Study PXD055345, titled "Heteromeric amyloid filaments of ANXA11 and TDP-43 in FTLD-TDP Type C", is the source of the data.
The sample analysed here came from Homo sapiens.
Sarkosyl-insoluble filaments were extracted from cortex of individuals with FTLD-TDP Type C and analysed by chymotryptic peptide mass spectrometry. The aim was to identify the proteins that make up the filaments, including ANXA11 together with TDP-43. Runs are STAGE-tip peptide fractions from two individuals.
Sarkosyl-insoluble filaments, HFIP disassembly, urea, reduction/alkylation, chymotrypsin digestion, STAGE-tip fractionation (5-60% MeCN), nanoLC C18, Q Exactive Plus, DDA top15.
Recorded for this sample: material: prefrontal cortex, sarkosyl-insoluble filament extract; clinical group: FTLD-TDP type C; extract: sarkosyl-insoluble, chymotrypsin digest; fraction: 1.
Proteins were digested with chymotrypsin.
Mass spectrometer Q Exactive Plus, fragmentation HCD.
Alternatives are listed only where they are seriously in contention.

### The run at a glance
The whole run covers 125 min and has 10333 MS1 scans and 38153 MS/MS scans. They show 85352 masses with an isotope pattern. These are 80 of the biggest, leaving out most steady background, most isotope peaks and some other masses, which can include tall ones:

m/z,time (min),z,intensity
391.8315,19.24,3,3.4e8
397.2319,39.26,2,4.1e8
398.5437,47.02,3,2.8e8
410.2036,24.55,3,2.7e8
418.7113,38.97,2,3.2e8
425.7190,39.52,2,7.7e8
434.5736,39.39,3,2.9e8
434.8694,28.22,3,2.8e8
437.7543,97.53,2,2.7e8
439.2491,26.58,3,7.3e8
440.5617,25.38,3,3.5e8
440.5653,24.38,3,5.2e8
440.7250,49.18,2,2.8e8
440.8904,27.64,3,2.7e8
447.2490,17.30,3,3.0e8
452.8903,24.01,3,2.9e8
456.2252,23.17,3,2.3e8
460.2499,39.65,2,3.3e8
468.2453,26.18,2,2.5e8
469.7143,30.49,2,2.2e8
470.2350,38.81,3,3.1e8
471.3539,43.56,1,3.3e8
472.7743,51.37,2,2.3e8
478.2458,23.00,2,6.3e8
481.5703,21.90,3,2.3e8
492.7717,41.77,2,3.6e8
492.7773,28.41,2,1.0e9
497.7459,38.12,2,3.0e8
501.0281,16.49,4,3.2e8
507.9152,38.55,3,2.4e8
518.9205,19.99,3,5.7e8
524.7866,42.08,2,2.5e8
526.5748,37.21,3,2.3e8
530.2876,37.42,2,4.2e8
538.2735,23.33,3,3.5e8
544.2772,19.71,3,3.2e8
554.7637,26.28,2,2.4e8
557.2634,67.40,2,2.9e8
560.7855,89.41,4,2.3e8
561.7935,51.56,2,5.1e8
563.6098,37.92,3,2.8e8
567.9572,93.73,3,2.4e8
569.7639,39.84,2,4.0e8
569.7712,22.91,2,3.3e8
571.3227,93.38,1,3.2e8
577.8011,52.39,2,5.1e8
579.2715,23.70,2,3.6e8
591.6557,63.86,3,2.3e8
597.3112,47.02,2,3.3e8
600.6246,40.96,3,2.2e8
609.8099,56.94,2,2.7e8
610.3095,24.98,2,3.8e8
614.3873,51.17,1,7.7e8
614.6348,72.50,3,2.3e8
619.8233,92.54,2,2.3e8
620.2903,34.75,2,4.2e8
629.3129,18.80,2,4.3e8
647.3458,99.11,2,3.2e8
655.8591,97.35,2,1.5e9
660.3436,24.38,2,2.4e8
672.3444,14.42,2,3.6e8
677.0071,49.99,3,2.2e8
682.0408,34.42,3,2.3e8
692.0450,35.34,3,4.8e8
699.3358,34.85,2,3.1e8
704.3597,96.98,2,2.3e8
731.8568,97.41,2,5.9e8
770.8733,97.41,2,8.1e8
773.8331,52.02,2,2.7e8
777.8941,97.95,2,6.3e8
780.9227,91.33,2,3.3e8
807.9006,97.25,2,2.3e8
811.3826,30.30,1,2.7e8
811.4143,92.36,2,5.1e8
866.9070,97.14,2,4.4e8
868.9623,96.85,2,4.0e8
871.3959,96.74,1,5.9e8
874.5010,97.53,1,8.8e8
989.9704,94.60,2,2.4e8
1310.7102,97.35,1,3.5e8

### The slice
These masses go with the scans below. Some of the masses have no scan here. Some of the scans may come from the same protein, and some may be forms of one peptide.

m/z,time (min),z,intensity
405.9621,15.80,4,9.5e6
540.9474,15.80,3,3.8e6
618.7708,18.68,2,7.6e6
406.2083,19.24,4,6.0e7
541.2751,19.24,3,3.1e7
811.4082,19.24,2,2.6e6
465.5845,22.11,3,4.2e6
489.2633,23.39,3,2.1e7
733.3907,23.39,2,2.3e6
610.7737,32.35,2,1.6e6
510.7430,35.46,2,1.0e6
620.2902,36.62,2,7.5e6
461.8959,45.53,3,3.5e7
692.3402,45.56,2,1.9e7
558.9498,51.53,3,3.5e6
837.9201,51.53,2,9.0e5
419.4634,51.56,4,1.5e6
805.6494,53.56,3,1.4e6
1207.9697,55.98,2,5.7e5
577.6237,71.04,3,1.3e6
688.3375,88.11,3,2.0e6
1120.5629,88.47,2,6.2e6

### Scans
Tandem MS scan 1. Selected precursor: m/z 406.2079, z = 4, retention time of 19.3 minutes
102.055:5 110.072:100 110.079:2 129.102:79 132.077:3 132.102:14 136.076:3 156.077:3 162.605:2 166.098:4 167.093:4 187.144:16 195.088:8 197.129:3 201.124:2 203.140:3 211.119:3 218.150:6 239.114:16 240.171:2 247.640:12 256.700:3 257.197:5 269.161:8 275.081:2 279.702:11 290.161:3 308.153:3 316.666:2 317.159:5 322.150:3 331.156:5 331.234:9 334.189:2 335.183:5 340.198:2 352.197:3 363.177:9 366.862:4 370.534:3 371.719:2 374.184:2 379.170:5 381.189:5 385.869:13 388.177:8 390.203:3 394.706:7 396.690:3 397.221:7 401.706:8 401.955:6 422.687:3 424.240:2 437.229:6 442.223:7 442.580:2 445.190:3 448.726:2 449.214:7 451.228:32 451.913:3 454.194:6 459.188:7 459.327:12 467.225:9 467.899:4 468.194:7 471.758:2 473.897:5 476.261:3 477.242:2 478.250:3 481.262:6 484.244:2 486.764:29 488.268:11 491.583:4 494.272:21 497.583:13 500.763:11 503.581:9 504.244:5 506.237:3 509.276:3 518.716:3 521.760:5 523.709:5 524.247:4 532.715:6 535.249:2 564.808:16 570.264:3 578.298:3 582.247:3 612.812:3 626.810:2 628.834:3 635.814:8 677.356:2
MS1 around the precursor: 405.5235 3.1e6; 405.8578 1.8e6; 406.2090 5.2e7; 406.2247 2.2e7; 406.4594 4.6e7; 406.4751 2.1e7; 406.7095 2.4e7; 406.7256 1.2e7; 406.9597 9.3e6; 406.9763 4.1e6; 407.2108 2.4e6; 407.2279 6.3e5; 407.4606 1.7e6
Best match: HTIN(+0.98)GHNC(+57.02)EVKKAL (very high)
Source protein: Heterogeneous nuclear ribonucleoprotein A3 (HNRNPA3, P51991)
Fragment assignments: y1 +L (132.102) | y2 +A (203.140) | y3 +K (331.234) | y4 +K (459.327) | y5(2+) +V (279.702) | y7(2+) +C(+57.02)E (424.240) | y8(2+) +N (481.262) | y9(3+) +H (366.862) | y10(2+) +G (578.298) | y10(3+) (385.869) | y11(2+) +N(+0.98) (635.814) | b2 +HT (239.114) | b3 +I (352.197) | b4 +N(+0.98) (467.225) | b5 +G (524.247) | b6(2+) +H (331.156) | b7(2+) +N (388.177) | b8(2+) +C(+57.02) (468.194) | b9(2+) +E (532.715) | b10(2+) +V (582.247) | b12(3+) +KK (473.897) | b13(3+) +A (497.583) | y11-18(2+) (626.810) | b3-18 (334.189) | b4-18 (449.214) | b5-18 (506.237) | b6-18(2+) (322.150) | b7-18(2+) (379.170) | b8-18(2+) (459.188) | b9-18(2+) (523.709) | a2 (211.119) | precursor-18(4+) (401.706) | precursor-17(4+) (401.955) | internal GH-28 (167.093) | internal GH (195.088) | internal KK (257.197) | internal NC(+57.02) (275.081) | imm. E (102.055) | imm. H (110.072)

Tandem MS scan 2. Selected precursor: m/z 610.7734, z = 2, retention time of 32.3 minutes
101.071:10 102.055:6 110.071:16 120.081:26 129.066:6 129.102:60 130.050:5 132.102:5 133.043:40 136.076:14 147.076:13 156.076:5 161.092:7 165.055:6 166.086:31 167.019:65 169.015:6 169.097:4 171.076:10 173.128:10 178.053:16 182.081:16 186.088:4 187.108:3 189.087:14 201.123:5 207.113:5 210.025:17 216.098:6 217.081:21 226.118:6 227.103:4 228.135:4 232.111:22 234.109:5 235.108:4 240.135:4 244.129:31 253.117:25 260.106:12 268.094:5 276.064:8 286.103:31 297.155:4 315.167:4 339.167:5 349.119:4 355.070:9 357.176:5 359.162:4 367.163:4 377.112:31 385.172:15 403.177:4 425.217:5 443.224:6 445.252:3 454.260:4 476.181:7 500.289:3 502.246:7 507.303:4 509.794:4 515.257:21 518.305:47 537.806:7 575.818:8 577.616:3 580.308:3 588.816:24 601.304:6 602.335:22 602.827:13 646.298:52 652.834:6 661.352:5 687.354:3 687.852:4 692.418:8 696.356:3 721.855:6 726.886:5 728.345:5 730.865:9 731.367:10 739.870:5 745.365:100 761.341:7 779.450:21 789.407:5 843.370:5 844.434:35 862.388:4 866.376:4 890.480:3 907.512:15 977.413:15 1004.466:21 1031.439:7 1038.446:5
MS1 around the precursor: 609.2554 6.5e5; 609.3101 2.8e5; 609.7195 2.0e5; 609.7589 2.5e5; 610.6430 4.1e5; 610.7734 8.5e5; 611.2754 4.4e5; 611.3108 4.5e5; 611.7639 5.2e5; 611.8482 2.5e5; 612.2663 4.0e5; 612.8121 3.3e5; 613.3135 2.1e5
Best match: TDC(+57.02)VVMRDPQ (very high)
Source protein: Heterogeneous nuclear ribonucleoprotein A3 (HNRNPA3, P51991)
Fragment assignments: y1 +Q (147.076) | y2 +P (244.129) | y4 +RD (515.257) | y5 +M (646.298) | y6 +V (745.365) | y7 +V (844.434) | y8 +C(+57.02) (1004.466) | b2 +TD (217.081) | b3 +C(+57.02) (377.112) | b4 +V (476.181) | b7 +VMR (862.388) | b8 +D (977.413) | y1-18 (129.066) | y1-17 (130.050) | y2-18 (226.118) | y2-17 (227.103) | y6-17 (728.345) | a2 (189.087) | a3 (349.119) | internal MRD (403.177) | internal VMRD (502.246) | imm. Q (101.071) | imm. C(cam) (133.043)

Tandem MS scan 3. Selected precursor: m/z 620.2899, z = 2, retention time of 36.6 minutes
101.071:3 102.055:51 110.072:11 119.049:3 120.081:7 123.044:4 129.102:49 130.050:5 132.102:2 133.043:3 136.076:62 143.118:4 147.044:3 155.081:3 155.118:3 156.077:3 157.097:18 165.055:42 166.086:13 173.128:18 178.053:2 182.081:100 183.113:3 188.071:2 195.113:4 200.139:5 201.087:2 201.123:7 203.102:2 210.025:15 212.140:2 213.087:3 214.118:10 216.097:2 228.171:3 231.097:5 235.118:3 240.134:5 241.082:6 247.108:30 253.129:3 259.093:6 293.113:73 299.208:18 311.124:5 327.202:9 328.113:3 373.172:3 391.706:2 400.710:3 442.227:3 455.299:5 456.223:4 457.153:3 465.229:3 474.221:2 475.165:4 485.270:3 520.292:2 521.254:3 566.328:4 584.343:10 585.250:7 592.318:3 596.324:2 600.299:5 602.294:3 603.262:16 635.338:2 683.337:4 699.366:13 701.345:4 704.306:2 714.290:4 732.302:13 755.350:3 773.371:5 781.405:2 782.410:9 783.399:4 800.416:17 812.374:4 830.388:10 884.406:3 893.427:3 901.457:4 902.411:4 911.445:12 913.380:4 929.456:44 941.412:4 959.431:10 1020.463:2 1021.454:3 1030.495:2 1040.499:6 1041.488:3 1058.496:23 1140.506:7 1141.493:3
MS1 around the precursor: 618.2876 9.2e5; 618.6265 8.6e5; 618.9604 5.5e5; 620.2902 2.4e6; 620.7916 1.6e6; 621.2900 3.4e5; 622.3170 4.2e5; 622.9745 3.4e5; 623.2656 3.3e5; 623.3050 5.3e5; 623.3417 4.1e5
Best match: VGGIKEDTEEY (very high)
Source protein: Heterogeneous nuclear ribonucleoprotein A3 (HNRNPA3, P51991)
Fragment assignments: y1 +Y (182.081) | y2 +E (311.124) | y7 (913.380) | y10 +GGI (1140.506) | b2 +VG (157.097) | b3 +G (214.118) | b4 +I (327.202) | b5 +K (455.299) | b6 +E (584.343) | b7 +D (699.366) | b8 +T (800.416) | b8(2+) (400.710) | b9 +E (929.456) | b9(2+) (465.229) | b10 +E (1058.496) | y2-18 (293.113) | b6-18 (566.328) | b8-18 (782.410) | b8-18(2+) (391.706) | b9-18 (911.445) | b9-18(2+) (456.223) | b10-18 (1040.499) | a2 (129.102) | a4 (299.208) | a9 (901.457) | internal TE-28 (203.102) | internal TE-18 (213.087) | internal TE (231.097) | internal EE-18 (241.082) | internal EE (259.093) | internal KED (373.172) | internal KEDT (474.221) | internal EDTE (475.165) | imm. E (102.055) | imm. Y (136.076)

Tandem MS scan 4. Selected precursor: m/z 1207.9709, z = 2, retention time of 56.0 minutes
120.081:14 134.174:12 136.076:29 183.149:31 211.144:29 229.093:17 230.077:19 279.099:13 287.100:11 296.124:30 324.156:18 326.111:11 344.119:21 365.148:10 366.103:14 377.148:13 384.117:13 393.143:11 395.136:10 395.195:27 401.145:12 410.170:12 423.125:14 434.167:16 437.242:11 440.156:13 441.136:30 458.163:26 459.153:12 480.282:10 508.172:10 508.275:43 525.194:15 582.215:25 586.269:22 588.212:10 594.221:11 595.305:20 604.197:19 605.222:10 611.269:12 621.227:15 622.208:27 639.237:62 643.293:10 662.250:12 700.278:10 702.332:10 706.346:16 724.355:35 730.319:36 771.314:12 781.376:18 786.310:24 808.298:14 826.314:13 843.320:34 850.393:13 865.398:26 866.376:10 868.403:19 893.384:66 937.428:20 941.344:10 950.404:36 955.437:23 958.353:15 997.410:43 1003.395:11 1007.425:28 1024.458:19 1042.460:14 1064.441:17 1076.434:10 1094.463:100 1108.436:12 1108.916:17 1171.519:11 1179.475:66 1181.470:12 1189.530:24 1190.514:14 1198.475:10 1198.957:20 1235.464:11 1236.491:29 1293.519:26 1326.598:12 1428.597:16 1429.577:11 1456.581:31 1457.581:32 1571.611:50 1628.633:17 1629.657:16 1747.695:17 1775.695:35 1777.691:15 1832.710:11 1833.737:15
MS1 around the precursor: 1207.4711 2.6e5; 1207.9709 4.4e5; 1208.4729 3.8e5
Best match: GGGGGGSRGSYGGGDGGYN(+0.98)GFGGDGGNY as its M+1 isotope (high)
Source protein: Heterogeneous nuclear ribonucleoprotein A3 (HNRNPA3, P51991)
Fragment assignments: y2 +NY (296.124) | y4 +GG (410.170) | y5 +D (525.194) | y6 +G (582.215) | y7 +G (639.237) | y8 +F (786.310) | y9 +G (843.320) | y10 +N(+0.98) (958.353) | y13 +GGY (1235.464) | b4 (229.093) | b8 (586.269) | b9 +G (643.293) | b10 +S (730.319) | b11 +Y (893.384) | b12 +G (950.404) | b13 +G (1007.425) | b14 +G (1064.441) | b15 +D (1179.475) | b16 +G (1236.491) | b17 +G (1293.519) | b18 +Y (1456.581) | b19 +N(+0.98) (1571.611) | b20 +G (1628.633) | b21 +F (1775.695) | b22 +G (1832.710) | y2-17 (279.099) | y4-17 (393.143) | y5-17 (508.172) | y7-18 (621.227) | y7-17 (622.208) | a10 (702.332) | a21 (1747.695) | precursor-17(2+) (1198.957) | internal GGD (230.077) | internal GGGD (287.100) | internal DGGN (344.119) | internal GSYG (365.148) | internal N(+0.98)GFG (377.148) | imm. F (120.081) | imm. Y (136.076) | b18 isotope (1457.581)

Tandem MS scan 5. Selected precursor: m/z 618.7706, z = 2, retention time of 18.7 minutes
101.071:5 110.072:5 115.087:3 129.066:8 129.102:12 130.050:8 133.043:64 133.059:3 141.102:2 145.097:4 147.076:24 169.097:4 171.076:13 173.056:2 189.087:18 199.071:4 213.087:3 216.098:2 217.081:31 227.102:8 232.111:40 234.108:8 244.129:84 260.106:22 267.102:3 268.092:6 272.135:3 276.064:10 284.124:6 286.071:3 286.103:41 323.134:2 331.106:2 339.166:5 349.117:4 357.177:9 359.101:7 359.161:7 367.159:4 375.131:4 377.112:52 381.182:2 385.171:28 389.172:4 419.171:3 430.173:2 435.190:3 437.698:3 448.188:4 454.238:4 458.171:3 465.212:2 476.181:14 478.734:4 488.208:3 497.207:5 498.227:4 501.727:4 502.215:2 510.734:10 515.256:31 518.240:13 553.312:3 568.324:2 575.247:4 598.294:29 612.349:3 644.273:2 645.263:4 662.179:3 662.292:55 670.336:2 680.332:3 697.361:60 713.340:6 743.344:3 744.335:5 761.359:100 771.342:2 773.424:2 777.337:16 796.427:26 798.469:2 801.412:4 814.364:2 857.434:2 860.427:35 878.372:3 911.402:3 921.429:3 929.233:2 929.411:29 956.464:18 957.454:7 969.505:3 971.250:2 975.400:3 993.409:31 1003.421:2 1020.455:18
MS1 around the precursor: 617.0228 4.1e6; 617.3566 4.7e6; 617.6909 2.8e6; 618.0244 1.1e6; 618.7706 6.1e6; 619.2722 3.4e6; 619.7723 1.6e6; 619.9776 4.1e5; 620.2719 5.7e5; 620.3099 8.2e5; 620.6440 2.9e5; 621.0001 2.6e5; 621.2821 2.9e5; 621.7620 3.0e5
Relative to scan 2, this peptide measures about 15.99 Da heavier. Recurring here: scan 2's b2, b3, b4, y1, y2 and y4. Shifted by that mass: scan 2's b8 to 993.409, y5 to 662.292, y6 to 761.359, y7 to 860.427, y8 to 1020.455.
Best match: TDC(+57.02)VVM(+15.99)RDPQ (very high)
Source protein: Heterogeneous nuclear ribonucleoprotein A3 (HNRNPA3, P51991)
Fragment assignments: y1 +Q (147.076) | y2 +P (244.129) | y4 +RD (515.256) | y5 +M(+15.99) (662.292) | y6 +V (761.359) | y6(2+) (381.182) | y7 +V (860.427) | y8 +C(+57.02) (1020.455) | y8(2+) (510.734) | b2 +TD (217.081) | b3 +C(+57.02) (377.112) | b4 +V (476.181) | b5 +V (575.247) | b8 +M(+15.99)RD (993.409) | b8(2+) (497.207) | y1-18 (129.066) | y1-17 (130.050) | y2-17 (227.102) | y4-17 (498.227) | y5-64 (598.294) | y5-17 (645.263) | y5-17(2+) (323.134) | y6-64 (697.361) | y6-18 (743.344) | y6-17 (744.335) | y7-64 (796.427) | y8-64 (956.464) | y8-64(2+) (478.734) | y8-18(2+) (501.727) | y8-17(2+) (502.215) | b2-18 (199.071) | b3-18 (359.101) | b4-18 (458.171) | b8-64 (929.411) | b8-18 (975.400) | b8-18(2+) (488.208) | a2 (189.087) | a3 (349.117) | a4 (448.188) | internal DP (213.087) | internal C(+57.02)V-28 (232.111) | internal C(+57.02)V (260.106) | internal RD (272.135) | internal DC(+57.02) (276.064) | internal DC(+57.02)V (375.131) | internal M(+15.99)RD (419.171) | internal VM(+15.99)RD (518.240) | imm. Q (101.071) | imm. C(cam) (133.043)

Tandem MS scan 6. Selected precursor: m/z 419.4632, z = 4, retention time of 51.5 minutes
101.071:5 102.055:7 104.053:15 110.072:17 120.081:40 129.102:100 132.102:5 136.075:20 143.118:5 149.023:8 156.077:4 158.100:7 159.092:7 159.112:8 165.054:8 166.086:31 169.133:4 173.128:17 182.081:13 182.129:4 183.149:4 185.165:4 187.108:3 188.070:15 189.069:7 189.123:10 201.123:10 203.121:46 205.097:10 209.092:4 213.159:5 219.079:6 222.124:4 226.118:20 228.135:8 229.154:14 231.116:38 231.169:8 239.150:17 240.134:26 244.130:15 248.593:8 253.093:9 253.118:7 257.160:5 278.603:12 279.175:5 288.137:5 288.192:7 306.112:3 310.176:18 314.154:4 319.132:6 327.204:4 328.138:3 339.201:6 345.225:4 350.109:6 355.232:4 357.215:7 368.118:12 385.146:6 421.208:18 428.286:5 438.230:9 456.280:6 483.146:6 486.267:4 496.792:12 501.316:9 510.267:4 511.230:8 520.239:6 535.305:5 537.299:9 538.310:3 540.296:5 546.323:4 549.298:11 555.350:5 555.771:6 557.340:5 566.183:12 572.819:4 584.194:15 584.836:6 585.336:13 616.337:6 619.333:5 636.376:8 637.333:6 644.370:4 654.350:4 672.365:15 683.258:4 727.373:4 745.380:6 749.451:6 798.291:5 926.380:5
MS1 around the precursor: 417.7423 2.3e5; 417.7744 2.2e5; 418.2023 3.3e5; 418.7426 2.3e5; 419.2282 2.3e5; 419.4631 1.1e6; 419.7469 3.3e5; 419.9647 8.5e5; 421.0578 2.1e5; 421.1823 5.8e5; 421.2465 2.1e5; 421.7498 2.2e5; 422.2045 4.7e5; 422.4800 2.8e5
Best match: DDHDTVDKIVVQKY (very high)
Source protein: Heterogeneous nuclear ribonucleoprotein A3 (HNRNPA3, P51991)
Fragment assignments: y1 +Y (182.081) | y2 +K (310.176) | y3 +Q (438.230) | y4 +V (537.299) | y5 +V (636.376) | y6 +I (749.451) | y8(2+) +DK (496.792) | y9(2+) +V (546.323) | b3 +DDH (368.118) | b4 +D (483.146) | b5 +T (584.194) | b6 +V (683.258) | b7 +D (798.291) | b8 +K (926.380) | b9(2+) +I (520.239) | y3-17 (421.208) | y5-17 (619.333) | b3-18 (350.109) | b5-18 (566.183) | b9-18(2+) (511.230) | internal VVQ (327.204) | internal DKI (357.215) | internal VDKI (456.280) | imm. Q (101.071) | imm. H (110.072) | imm. Y (136.075)

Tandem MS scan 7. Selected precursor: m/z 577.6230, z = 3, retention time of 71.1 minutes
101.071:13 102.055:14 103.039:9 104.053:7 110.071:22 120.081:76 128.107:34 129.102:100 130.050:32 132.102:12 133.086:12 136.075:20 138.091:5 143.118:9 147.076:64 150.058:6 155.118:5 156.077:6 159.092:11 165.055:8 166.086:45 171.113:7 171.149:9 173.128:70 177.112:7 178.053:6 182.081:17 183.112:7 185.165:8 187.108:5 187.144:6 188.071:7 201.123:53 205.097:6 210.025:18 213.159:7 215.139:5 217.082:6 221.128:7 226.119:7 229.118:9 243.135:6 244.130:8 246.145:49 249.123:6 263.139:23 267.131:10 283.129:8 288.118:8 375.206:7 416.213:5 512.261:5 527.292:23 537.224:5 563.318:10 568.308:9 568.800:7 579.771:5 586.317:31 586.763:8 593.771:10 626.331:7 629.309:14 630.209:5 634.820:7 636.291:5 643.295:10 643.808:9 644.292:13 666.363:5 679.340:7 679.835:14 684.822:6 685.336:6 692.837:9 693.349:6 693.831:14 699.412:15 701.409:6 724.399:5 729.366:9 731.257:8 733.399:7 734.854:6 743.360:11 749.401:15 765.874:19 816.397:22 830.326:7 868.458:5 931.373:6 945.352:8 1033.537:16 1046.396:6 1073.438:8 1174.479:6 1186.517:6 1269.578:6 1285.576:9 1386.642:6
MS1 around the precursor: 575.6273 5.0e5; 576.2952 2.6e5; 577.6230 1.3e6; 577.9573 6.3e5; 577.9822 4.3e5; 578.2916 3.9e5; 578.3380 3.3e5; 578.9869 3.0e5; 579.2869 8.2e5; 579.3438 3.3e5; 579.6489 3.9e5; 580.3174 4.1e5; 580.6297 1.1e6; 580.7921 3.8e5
Best match: VTFDDHDTVDKIVVQ (very high)
Source protein: Heterogeneous nuclear ribonucleoprotein A3 (HNRNPA3, P51991)
Fragment assignments: y1 +Q (147.076) | y2 +V (246.145) | y6 (701.409) | y11(2+) (634.820) | y13(2+) +FD (765.874) | y14(2+) +T (816.397) | b2 +VT (201.123) | b7 (830.326) | b8 +T (931.373) | b12 (1386.642) | b12(2+) (693.831) | b13(2+) +V (743.360) | y1-17 (130.050) | y2-17 (229.118) | y10-18(2+) (568.308) | y10-17(2+) (568.800) | b2-18 (183.112) | b12-18(2+) (684.822) | b13-17(2+) (734.854) | a2 (173.128) | imm. Q (101.071) | imm. H (110.071) | imm. F (120.081)

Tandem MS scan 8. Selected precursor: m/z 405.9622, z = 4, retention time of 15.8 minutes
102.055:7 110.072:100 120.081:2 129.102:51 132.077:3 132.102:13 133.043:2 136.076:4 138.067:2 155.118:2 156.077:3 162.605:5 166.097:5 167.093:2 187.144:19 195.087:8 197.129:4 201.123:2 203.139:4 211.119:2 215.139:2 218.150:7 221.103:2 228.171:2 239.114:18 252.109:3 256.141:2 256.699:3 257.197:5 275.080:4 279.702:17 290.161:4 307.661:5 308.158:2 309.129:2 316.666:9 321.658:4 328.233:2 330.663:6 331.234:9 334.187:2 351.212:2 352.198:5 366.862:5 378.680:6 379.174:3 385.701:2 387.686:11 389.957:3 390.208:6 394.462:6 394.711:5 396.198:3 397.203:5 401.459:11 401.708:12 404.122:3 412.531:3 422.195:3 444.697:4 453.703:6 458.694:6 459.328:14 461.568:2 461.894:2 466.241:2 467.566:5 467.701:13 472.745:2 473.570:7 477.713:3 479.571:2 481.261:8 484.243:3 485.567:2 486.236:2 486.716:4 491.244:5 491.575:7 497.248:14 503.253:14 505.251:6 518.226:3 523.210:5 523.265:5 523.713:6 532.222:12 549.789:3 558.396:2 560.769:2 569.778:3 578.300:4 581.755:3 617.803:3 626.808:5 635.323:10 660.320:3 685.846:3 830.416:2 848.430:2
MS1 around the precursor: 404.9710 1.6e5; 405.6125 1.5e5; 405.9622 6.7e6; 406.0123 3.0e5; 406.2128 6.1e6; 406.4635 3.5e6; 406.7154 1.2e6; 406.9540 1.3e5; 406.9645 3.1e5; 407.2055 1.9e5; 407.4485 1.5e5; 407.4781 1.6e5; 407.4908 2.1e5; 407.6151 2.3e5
Against scan 1, the neutral mass is about 0.98 Da lighter. Shared peaks include that scan's y1, y2, y3, y4, y5(2+), y8(2+), y9(3+) and y10(2+). Shifted by that mass, divided by the ion's charge: scan 1's b4 to 466.241, b5 to 523.265, b6(2+) to 330.663, b7(2+) to 387.686, b8(2+) to 467.701.
Best match: HTINGHNC(+57.02)EVKKAL (very high)
Source protein: Heterogeneous nuclear ribonucleoprotein A3 (HNRNPA3, P51991)
Fragment assignments: y1 +L (132.102) | y2 +A (203.139) | y3 +K (331.234) | y4 +K (459.328) | y5 +V (558.396) | y5(2+) (279.702) | y8(2+) +NC(+57.02)E (481.261) | y9(2+) +H (549.789) | y9(3+) (366.862) | y10(2+) +G (578.300) | y11(2+) +N (635.323) | b2 +HT (239.114) | b3 +I (352.198) | b4 +N (466.241) | b5 +G (523.265) | b6 +H (660.320) | b6(2+) (330.663) | b7(2+) +N (387.686) | b8(2+) +C(+57.02) (467.701) | b9(2+) +E (532.222) | b10(2+) +V (581.755) | b12(3+) +KK (473.570) | b13(3+) +A (497.248) | y8-17(2+) (472.745) | y11-17(2+) (626.808) | b2-18 (221.103) | b3-18 (334.187) | b5-18 (505.251) | b6-18(2+) (321.658) | b7-18(2+) (378.680) | b7-17(2+) (379.174) | b8-18(2+) (458.694) | b9-17(2+) (523.713) | a2 (211.119) | precursor-18(4+) (401.459) | precursor-17(4+) (401.708) | internal GH-28 (167.093) | internal TI-28 (187.144) | internal GH (195.087) | internal TI-18 (197.129) | internal TI (215.139) | internal VK (228.171) | internal HN (252.109) | internal KK (257.197) | internal NC(+57.02) (275.080) | internal NGH (309.129) | internal KKA (328.233) | internal NC(+57.02)E (404.122) | imm. E (102.055) | imm. H (110.072) | imm. C(cam) (133.043)

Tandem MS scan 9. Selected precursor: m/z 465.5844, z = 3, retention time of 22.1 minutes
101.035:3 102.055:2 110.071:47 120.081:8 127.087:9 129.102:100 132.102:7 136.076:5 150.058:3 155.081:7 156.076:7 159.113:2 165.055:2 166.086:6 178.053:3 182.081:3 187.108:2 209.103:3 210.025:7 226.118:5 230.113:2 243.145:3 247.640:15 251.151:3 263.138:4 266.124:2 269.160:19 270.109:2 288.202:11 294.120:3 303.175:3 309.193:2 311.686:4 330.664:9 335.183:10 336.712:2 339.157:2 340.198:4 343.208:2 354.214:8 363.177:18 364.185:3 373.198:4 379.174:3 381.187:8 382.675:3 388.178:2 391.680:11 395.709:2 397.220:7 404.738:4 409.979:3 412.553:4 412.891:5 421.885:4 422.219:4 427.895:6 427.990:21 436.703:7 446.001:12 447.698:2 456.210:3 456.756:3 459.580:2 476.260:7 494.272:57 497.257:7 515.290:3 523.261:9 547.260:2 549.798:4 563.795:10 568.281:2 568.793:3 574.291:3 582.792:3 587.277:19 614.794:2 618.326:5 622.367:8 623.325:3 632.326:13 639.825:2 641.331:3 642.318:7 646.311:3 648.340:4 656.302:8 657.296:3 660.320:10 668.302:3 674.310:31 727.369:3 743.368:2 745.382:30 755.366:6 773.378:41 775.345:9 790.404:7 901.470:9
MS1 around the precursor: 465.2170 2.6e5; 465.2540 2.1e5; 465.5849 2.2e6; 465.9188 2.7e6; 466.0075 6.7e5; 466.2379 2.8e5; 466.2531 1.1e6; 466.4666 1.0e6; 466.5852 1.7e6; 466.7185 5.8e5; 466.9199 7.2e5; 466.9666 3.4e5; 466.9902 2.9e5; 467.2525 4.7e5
Best match: VSREDSVKPGAHL (very high)
Source protein: Heterogeneous nuclear ribonucleoprotein A3 (HNRNPA3, P51991)
Fragment assignments: y1 +L (132.102) | y2 +H (269.160) | y3 +A (340.198) | y4 +G (397.220) | y5 +P (494.272) | y5(2+) (247.640) | y6 +K (622.367) | y6(2+) (311.686) | y8(2+) +SV (404.738) | y12(2+) (648.340) | b2 +VS (187.108) | b3 +R (343.208) | b5 +ED (587.277) | b6 +S (674.310) | b7 +V (773.378) | b8 +K (901.470) | b11(2+) +PGA (563.795) | b12(2+) +H (632.326) | y2-18 (251.151) | y6-17(2+) (303.175) | y12-17(2+) (639.825) | b6-18 (656.302) | b7-18 (755.366) | b12-18(2+) (623.325) | a2 (159.113) | a6 (646.311) | a7 (745.382) | precursor-18(3+) (459.580) | internal PG-28 (127.087) | internal PG (155.081) | internal AH (209.103) | internal PGA (226.118) | internal GAH (266.124) | internal KPGA (354.214) | internal PGAH (363.177) | imm. E (102.055) | imm. H (110.071)

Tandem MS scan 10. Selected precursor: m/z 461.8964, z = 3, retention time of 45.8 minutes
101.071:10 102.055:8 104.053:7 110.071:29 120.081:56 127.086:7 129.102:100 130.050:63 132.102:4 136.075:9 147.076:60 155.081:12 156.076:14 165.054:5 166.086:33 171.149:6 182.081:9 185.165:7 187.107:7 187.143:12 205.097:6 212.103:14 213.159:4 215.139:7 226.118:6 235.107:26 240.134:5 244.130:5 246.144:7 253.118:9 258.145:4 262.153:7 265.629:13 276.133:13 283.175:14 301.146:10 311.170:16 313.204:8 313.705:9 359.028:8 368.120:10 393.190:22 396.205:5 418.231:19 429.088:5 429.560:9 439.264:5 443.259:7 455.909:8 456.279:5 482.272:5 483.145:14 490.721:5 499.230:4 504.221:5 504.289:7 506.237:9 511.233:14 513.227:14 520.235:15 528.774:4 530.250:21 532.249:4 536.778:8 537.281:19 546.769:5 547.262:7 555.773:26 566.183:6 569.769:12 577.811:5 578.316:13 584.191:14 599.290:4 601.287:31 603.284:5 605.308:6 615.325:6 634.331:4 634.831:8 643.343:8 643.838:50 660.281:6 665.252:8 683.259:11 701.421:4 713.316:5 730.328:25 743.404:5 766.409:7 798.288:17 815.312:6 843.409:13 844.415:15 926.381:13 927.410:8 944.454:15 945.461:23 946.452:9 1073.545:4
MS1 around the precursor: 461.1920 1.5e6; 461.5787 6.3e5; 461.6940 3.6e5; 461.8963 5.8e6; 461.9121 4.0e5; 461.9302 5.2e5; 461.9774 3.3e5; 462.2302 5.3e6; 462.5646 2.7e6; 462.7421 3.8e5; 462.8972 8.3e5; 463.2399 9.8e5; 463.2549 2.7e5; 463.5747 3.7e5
Compared with scan 6, the neutral mass is about 291.16 Da lighter. Recurring here: scan 6's b3, b4, b5, b6, b7, b8 and b9(2+). Shifted by that mass: scan 6's y3 to 147.076 (y1 here), y4 to 246.144 (y2 here).
Best match: DDHDTVDKIVVQ (very high)
Source protein: Heterogeneous nuclear ribonucleoprotein A3 (HNRNPA3, P51991)
Fragment assignments: y1 +Q (147.076) | y2 +V (246.144) | y6 (701.421) | y11(2+) (634.831) | b3 +DDH (368.120) | b4 +D (483.145) | b5 +T (584.191) | b6 +V (683.259) | b7 +D (798.288) | b8 +K (926.381) | b9(2+) +I (520.235) | b10(2+) +V (569.769) | y1-17 (130.050) | b5-18 (566.183) | b6-18 (665.252) | b9-18(2+) (511.233) | internal VDKI (456.279) | imm. Q (101.071) | imm. H (110.071)

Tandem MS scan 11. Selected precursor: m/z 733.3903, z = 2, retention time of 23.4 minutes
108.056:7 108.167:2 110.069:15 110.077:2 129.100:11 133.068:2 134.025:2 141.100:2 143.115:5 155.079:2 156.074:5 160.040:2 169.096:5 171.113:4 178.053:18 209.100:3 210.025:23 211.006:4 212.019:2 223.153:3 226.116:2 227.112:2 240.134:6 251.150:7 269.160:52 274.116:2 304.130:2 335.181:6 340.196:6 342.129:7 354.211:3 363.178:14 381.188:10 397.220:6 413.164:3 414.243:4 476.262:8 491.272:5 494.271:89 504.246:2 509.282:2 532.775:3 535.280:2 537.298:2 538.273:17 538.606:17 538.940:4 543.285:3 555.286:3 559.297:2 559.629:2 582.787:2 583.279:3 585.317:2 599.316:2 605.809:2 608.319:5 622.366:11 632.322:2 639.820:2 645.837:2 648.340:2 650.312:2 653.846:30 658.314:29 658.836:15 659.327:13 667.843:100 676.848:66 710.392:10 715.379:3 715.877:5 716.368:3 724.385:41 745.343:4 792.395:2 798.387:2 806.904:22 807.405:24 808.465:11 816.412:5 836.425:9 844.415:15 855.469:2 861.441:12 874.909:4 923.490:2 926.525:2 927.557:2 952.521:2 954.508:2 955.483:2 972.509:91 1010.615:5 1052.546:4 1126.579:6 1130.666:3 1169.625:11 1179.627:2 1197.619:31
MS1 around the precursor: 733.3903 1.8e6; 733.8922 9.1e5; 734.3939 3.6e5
Against scan 9, the neutral mass is about 71.03 Da heavier. The peaks in common include that scan's y2, y3, y4, y5, y6 and y12(2+). Moved by the same mass: scan 9's b3 to 414.243 (b4 here), b5 to 658.314 (b6 here), b6 to 745.343 (b7 here), b7 to 844.415 (b8 here), b8 to 972.509 (b9 here).
Best match: AVSREDSVKPGAHL (very high)
Source protein: Heterogeneous nuclear ribonucleoprotein A3 (HNRNPA3, P51991)
Fragment assignments: y2 +HL (269.160) | y3 +A (340.196) | y4 +G (397.220) | y5 +P (494.271) | y6 +K (622.366) | y8 +SV (808.465) | y9 +D (923.490) | y10 +E (1052.546) | y12(2+) +SR (648.340) | b2 +AV (171.113) | b4 +SR (414.243) | b5 +E (543.285) | b6 +D (658.314) | b7 +S (745.343) | b8 +V (844.415) | b9 +K (972.509) | b10(2+) +P (535.280) | b11 +G (1126.579) | b12 +A (1197.619) | b12(2+) (599.316) | b13(2+) +H (667.843) | y2-18 (251.150) | y12-17(2+) (639.820) | b3-18 (240.134) | b9-18 (954.508) | b9-17 (955.483) | b11-17(2+) (555.286) | b13-18(2+) (658.836) | b13-17(2+) (659.327) | a2 (143.115) | a12 (1169.625) | precursor-18(2+) (724.385) | internal PG (155.079) | internal PGA (226.116) | internal KPGA (354.211) | internal PGAH (363.178) | imm. H (110.069)

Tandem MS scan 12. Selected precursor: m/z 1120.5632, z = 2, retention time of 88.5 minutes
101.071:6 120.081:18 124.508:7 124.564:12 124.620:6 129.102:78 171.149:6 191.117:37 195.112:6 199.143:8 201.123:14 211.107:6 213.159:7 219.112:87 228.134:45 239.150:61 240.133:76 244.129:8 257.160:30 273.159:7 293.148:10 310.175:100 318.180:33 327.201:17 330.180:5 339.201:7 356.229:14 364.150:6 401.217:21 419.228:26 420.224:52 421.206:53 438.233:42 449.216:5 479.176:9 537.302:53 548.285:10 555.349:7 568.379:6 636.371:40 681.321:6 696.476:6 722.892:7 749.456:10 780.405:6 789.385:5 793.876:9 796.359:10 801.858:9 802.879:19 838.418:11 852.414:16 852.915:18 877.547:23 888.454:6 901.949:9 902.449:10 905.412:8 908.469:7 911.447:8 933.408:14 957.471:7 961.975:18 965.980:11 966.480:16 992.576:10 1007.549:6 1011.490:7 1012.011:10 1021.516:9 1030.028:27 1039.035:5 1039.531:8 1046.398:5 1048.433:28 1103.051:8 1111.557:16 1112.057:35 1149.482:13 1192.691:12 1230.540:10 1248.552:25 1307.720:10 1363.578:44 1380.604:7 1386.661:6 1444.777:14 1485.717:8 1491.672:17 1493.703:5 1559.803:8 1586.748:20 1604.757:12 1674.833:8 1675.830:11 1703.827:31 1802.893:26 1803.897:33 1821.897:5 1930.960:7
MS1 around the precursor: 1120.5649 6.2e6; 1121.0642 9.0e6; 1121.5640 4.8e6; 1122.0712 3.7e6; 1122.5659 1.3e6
Against scan 6, the neutral mass is about 565.29 Da heavier. Recurring here: that scan's y2, y3, y4, y5 and y6. Shifted by that mass: scan 6's b3 to 933.408 (b8 here), b4 to 1048.433 (b9 here), b5 to 1149.482 (b10 here), b6 to 1248.552 (b11 here), b7 to 1363.578 (b12 here).
Best match: AFVTFDDHDTVDKIVVQKY (very high)
Source protein: Heterogeneous nuclear ribonucleoprotein A3 (HNRNPA3, P51991)
Fragment assignments: y2 +KY (310.175) | y3 +Q (438.233) | y4 +V (537.302) | y5 +V (636.371) | y6 +I (749.456) | y7 +K (877.547) | y8 +D (992.576) | y10 +TV (1192.691) | y11 +D (1307.720) | y12 +H (1444.777) | y12(2+) (722.892) | y13 +D (1559.803) | y13(2+) (780.405) | y14 +D (1674.833) | y15 +F (1821.897) | y15(2+) (911.447) | y16(2+) +T (961.975) | b2 +AF (219.112) | b3 +V (318.180) | b4 +T (419.228) | b6 +FD (681.321) | b8 +DH (933.408) | b9 +D (1048.433) | b10 +T (1149.482) | b11 +V (1248.552) | b12 +D (1363.578) | b13 +K (1491.672) | b14 +I (1604.757) | b14(2+) (802.879) | b15 +V (1703.827) | b15(2+) (852.414) | b16 +V (1802.893) | b16(2+) (901.949) | b17 +Q (1930.960) | b17(2+) (965.980) | b18(2+) +K (1030.028) | y2-17 (293.148) | y3-18 (420.224) | y3-17 (421.206) | y15-18 (1803.897) | y15-18(2+) (902.449) | b4-18 (401.217) | b5-18 (548.285) | b11-18 (1230.540) | b14-18 (1586.748) | b14-18(2+) (793.876) | b17-17(2+) (957.471) | b18-17(2+) (1021.516) | a2 (191.117) | a8 (905.412) | a15 (1675.830) | precursor-18(2+) (1111.557) | precursor-17(2+) (1112.057) | internal VV-28 (171.149) | internal VV (199.143) | internal VT (201.123) | internal IV (213.159) | internal VQ (228.134) | internal DK (244.129) | internal QK (257.160) | internal VVQ (327.201) | internal VQK (356.229) | internal TFD (364.150) | internal TFDD (479.176) | imm. Q (101.071) | imm. F (120.081) | b15(2+) isotope (852.915) | b17(2+) isotope (966.480)

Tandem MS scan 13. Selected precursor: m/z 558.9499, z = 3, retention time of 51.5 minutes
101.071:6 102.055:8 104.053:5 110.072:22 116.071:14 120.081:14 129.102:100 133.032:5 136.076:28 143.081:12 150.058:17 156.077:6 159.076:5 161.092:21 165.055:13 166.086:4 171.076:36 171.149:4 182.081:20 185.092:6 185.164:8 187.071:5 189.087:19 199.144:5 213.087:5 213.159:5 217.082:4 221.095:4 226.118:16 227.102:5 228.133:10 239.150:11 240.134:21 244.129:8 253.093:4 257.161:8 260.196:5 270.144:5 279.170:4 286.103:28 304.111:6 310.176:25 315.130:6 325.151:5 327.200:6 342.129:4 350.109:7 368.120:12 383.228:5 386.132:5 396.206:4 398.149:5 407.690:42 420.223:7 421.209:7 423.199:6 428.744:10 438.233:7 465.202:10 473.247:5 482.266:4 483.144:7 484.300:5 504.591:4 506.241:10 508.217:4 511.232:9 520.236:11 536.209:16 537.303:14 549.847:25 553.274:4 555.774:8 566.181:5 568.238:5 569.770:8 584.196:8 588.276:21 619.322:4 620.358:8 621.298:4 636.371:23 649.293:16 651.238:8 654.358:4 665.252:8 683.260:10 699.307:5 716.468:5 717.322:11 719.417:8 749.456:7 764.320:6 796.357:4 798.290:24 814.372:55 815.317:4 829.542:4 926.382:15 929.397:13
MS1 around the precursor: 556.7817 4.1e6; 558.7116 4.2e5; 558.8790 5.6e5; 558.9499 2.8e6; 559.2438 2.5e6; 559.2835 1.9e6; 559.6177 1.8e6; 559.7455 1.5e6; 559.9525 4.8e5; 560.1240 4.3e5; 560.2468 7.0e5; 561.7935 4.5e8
Same neutral mass as scan 6, at another charge and at about the same time. Recurring here: scan 6's b8, b9(2+), y1, y2, y3, y4, y5 and y6.
Best match: DDHDTVDKIVVQKY (very high)
Source protein: Heterogeneous nuclear ribonucleoprotein A3 (HNRNPA3, P51991)
Fragment assignments: y1 +Y (182.081) | y2 +K (310.176) | y3 +Q (438.233) | y4 +V (537.303) | y5 +V (636.371) | y6 +I (749.456) | y11(2+) (654.358) | y12(3+) +H (482.266) | b3 +DDH (368.120) | b4 +D (483.144) | b5 +T (584.196) | b6 +V (683.260) | b6(2+) (342.129) | b7 +D (798.290) | b8 +K (926.382) | b9(2+) +I (520.236) | b10(2+) +V (569.770) | y3-18 (420.223) | y3-17 (421.209) | b3-18 (350.109) | b5-18 (566.181) | b6-18 (665.252) | b9-18(2+) (511.232) | precursor-17(3+) (553.274) | internal VVQ (327.200) | imm. Q (101.071) | imm. H (110.072) | imm. Y (136.076)

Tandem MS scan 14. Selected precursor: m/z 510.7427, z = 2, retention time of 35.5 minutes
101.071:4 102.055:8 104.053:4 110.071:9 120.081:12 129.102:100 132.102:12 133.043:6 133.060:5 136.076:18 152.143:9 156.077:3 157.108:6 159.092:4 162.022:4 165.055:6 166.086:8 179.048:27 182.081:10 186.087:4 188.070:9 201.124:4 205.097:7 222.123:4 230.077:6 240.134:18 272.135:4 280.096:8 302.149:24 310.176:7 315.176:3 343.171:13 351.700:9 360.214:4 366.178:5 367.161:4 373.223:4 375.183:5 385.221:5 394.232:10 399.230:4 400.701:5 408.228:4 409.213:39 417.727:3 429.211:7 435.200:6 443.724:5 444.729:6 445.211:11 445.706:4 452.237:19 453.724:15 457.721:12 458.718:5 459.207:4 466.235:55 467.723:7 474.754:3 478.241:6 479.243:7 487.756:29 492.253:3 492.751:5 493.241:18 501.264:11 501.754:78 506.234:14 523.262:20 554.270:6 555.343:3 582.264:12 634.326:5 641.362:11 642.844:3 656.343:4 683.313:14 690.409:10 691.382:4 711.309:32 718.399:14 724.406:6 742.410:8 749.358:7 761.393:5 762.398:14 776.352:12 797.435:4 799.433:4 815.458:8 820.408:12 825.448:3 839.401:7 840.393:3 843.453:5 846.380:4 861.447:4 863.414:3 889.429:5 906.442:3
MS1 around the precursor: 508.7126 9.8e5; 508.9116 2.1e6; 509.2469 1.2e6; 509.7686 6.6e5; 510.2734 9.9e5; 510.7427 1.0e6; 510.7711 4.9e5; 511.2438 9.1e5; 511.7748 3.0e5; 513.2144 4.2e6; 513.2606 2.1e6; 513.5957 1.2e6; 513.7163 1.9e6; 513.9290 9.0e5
Best match: RDYFEKY (high)
Source protein: Heterogeneous nuclear ribonucleoprotein A3 (HNRNPA3, P51991)
Fragment assignments: y1 +Y (182.081) | y2 +K (310.176) | y5 +YFE (749.358) | y5(2+) (375.183) | b2 +RD (272.135) | b3 +Y (435.200) | b4 +F (582.264) | b5 +E (711.309) | b6 +K (839.401) | y5-18(2+) (366.178) | y6-18 (846.380) | a4 (554.270) | a5 (683.313) | imm. E (102.055) | imm. F (120.081) | imm. Y (136.076)

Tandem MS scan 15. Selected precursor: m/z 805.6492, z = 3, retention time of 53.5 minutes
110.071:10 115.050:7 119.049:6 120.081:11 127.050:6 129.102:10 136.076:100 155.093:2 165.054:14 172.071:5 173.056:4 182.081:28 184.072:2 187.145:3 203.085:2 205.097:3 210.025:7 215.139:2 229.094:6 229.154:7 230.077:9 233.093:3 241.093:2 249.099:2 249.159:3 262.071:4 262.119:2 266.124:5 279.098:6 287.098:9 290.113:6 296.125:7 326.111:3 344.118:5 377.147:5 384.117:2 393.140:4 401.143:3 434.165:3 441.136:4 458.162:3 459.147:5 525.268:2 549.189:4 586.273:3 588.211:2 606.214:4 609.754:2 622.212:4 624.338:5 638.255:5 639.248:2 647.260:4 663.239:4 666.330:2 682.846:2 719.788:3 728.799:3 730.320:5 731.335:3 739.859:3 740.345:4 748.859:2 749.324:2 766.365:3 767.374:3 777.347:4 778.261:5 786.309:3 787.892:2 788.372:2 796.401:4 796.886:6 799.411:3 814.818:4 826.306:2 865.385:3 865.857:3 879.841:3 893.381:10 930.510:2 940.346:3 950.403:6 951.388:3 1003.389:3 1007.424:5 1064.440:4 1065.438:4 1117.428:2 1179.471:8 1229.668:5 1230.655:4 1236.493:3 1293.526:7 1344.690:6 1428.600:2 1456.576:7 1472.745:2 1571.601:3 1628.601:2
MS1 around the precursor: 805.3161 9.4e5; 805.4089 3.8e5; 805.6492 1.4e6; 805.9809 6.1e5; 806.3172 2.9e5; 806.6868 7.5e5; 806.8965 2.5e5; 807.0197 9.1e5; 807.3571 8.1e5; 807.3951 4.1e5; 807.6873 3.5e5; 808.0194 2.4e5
Best match: GGGGGGSRGSYGGGDGGYN(+0.98)GFGGDGGNY as its M+1 isotope (high)
Source protein: Heterogeneous nuclear ribonucleoprotein A3 (HNRNPA3, P51991)
Fragment assignments: y1 +Y (182.081) | y2 +N (296.125) | y8 (786.309) | b2 +GG (115.050) | b3 +G (172.071) | b4 +G (229.094) | b8 (586.273) | b10 +GS (730.320) | b11 +Y (893.381) | b12 +G (950.403) | b13 +G (1007.424) | b14 +G (1064.440) | b15 +D (1179.471) | b16 +G (1236.493) | b17 +G (1293.526) | b17(2+) (647.260) | b18 +Y (1456.576) | b18(2+) (728.799) | b19 +N(+0.98) (1571.601) | b20 +G (1628.601) | b20(2+) (814.818) | y2-17 (279.098) | y4-17 (393.140) | y7-17 (622.212) | y9-17 (826.306) | y10-18 (940.346) | b16-18(2+) (609.754) | b17-18(2+) (638.255) | b18-18(2+) (719.788) | b21-17(2+) (879.841) | a11 (865.385) | internal GD (173.056) | internal GF (205.097) | internal GGD (230.077) | internal GFG (262.119) | internal GGGD (287.098) | internal DGGN (344.118) | internal N(+0.98)GFG (377.147) | imm. F (120.081) | imm. Y (136.076) | b14 isotope (1065.438)

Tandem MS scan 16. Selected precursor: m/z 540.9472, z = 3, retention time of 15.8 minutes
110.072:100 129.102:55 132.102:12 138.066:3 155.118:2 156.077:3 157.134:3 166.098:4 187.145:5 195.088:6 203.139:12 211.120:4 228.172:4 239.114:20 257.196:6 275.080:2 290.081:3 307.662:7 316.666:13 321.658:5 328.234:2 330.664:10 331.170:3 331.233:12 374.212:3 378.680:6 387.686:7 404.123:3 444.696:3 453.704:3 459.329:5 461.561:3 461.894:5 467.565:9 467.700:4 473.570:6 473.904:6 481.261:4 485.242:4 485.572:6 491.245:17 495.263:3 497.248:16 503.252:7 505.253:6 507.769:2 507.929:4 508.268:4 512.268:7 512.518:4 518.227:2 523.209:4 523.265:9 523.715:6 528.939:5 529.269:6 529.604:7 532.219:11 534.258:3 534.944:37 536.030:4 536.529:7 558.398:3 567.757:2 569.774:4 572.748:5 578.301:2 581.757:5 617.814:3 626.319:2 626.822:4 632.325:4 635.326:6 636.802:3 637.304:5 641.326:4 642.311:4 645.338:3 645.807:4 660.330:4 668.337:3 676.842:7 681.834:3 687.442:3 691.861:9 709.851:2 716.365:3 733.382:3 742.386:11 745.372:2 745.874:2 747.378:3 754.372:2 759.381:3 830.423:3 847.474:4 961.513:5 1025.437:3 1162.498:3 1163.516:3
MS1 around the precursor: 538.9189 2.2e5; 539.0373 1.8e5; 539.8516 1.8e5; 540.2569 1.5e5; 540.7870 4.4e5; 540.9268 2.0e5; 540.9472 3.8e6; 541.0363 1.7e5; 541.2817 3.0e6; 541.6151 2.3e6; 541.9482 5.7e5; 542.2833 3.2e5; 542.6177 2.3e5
The same neutral mass as scan 8, at another charge and at about the same time. Shared peaks include scan 8's y1, y2, y3, y4, y5, y8(2+), y10(2+) and y11(2+).
Best match: HTINGHNC(+57.02)EVKKAL (very high)
Source protein: Heterogeneous nuclear ribonucleoprotein A3 (HNRNPA3, P51991)
Fragment assignments: y1 +L (132.102) | y2 +A (203.139) | y3 +K (331.233) | y4 +K (459.329) | y5 +V (558.398) | y6 +E (687.442) | y7 +C(+57.02) (847.474) | y8 +N (961.513) | y8(2+) (481.261) | y10(2+) +GH (578.301) | y11(2+) +N (635.326) | y12(2+) +I (691.861) | y13(2+) +T (742.386) | y13(3+) (495.263) | b2 +HT (239.114) | b5 +ING (523.265) | b6 +H (660.330) | b6(2+) (330.664) | b7(2+) +N (387.686) | b8(2+) +C(+57.02) (467.700) | b9(2+) +E (532.219) | b10 +V (1162.498) | b10(2+) (581.757) | b11(2+) +K (645.807) | b12(2+) +K (709.851) | b13(2+) +A (745.372) | y11-18(2+) (626.319) | y13-18(2+) (733.382) | b5-18 (505.253) | b6-18 (642.311) | b6-18(2+) (321.658) | b7-18(2+) (378.680) | b9-18(2+) (523.209) | b9-17(2+) (523.715) | b10-18(2+) (572.748) | b11-18(2+) (636.802) | a2 (211.120) | a6 (632.325) | precursor-18(3+) (534.944) | internal GH (195.088) | internal VK (228.172) | internal KK (257.196) | internal NC(+57.02) (275.080) | internal C(+57.02)E (290.081) | internal KKA (328.234) | internal NC(+57.02)E (404.123) | imm. H (110.072) | b11-18(2+) isotope (637.304) | b13(2+) isotope (745.874)

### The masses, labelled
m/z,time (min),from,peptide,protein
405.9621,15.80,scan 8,HTINGHNC(+57.02)EVKKAL,HNRNPA3
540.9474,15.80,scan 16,HTINGHNC(+57.02)EVKKAL,HNRNPA3
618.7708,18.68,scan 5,TDC(+57.02)VVM(+15.99)RDPQ,HNRNPA3
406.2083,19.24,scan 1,HTIN(+0.98)GHNC(+57.02)EVKKAL,HNRNPA3
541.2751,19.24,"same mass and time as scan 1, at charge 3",HTIN(+0.98)GHNC(+57.02)EVKKAL,HNRNPA3
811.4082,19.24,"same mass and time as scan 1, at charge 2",HTIN(+0.98)GHNC(+57.02)EVKKAL,HNRNPA3
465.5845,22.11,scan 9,VSREDSVKPGAHL,HNRNPA3
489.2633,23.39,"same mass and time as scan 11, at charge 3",AVSREDSVKPGAHL,HNRNPA3
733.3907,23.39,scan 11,AVSREDSVKPGAHL,HNRNPA3
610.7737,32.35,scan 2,TDC(+57.02)VVMRDPQ,HNRNPA3
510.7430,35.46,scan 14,RDYFEKY,HNRNPA3
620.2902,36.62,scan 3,VGGIKEDTEEY,HNRNPA3
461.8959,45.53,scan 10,DDHDTVDKIVVQ,HNRNPA3
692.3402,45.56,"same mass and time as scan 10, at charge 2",DDHDTVDKIVVQ,HNRNPA3
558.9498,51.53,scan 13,DDHDTVDKIVVQKY,HNRNPA3
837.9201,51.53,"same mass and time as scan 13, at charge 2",DDHDTVDKIVVQKY,HNRNPA3
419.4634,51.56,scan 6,DDHDTVDKIVVQKY,HNRNPA3
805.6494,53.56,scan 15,GGGGGGSRGSYGGGDGGYN(+0.98)GFGGDGGNY as its M+1 isotope,HNRNPA3
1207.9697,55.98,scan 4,GGGGGGSRGSYGGGDGGYN(+0.98)GFGGDGGNY as its M+1 isotope,HNRNPA3
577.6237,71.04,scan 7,VTFDDHDTVDKIVVQ,HNRNPA3
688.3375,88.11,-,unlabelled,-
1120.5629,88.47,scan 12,AFVTFDDHDTVDKIVVQKY,HNRNPA3

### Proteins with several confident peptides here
- Scans 1, 2, 3, 4, 5, 6, 7, 8, 9, 10, 11, 12, 13, 14, 15 and 16: 11 peptides of Heterogeneous nuclear ribonucleoprotein A3 (HNRNPA3, P51991). These scans cover residues 62-71, 110-123, 130-140, 143-149, 170-202 and 250-277 of its 378 residues.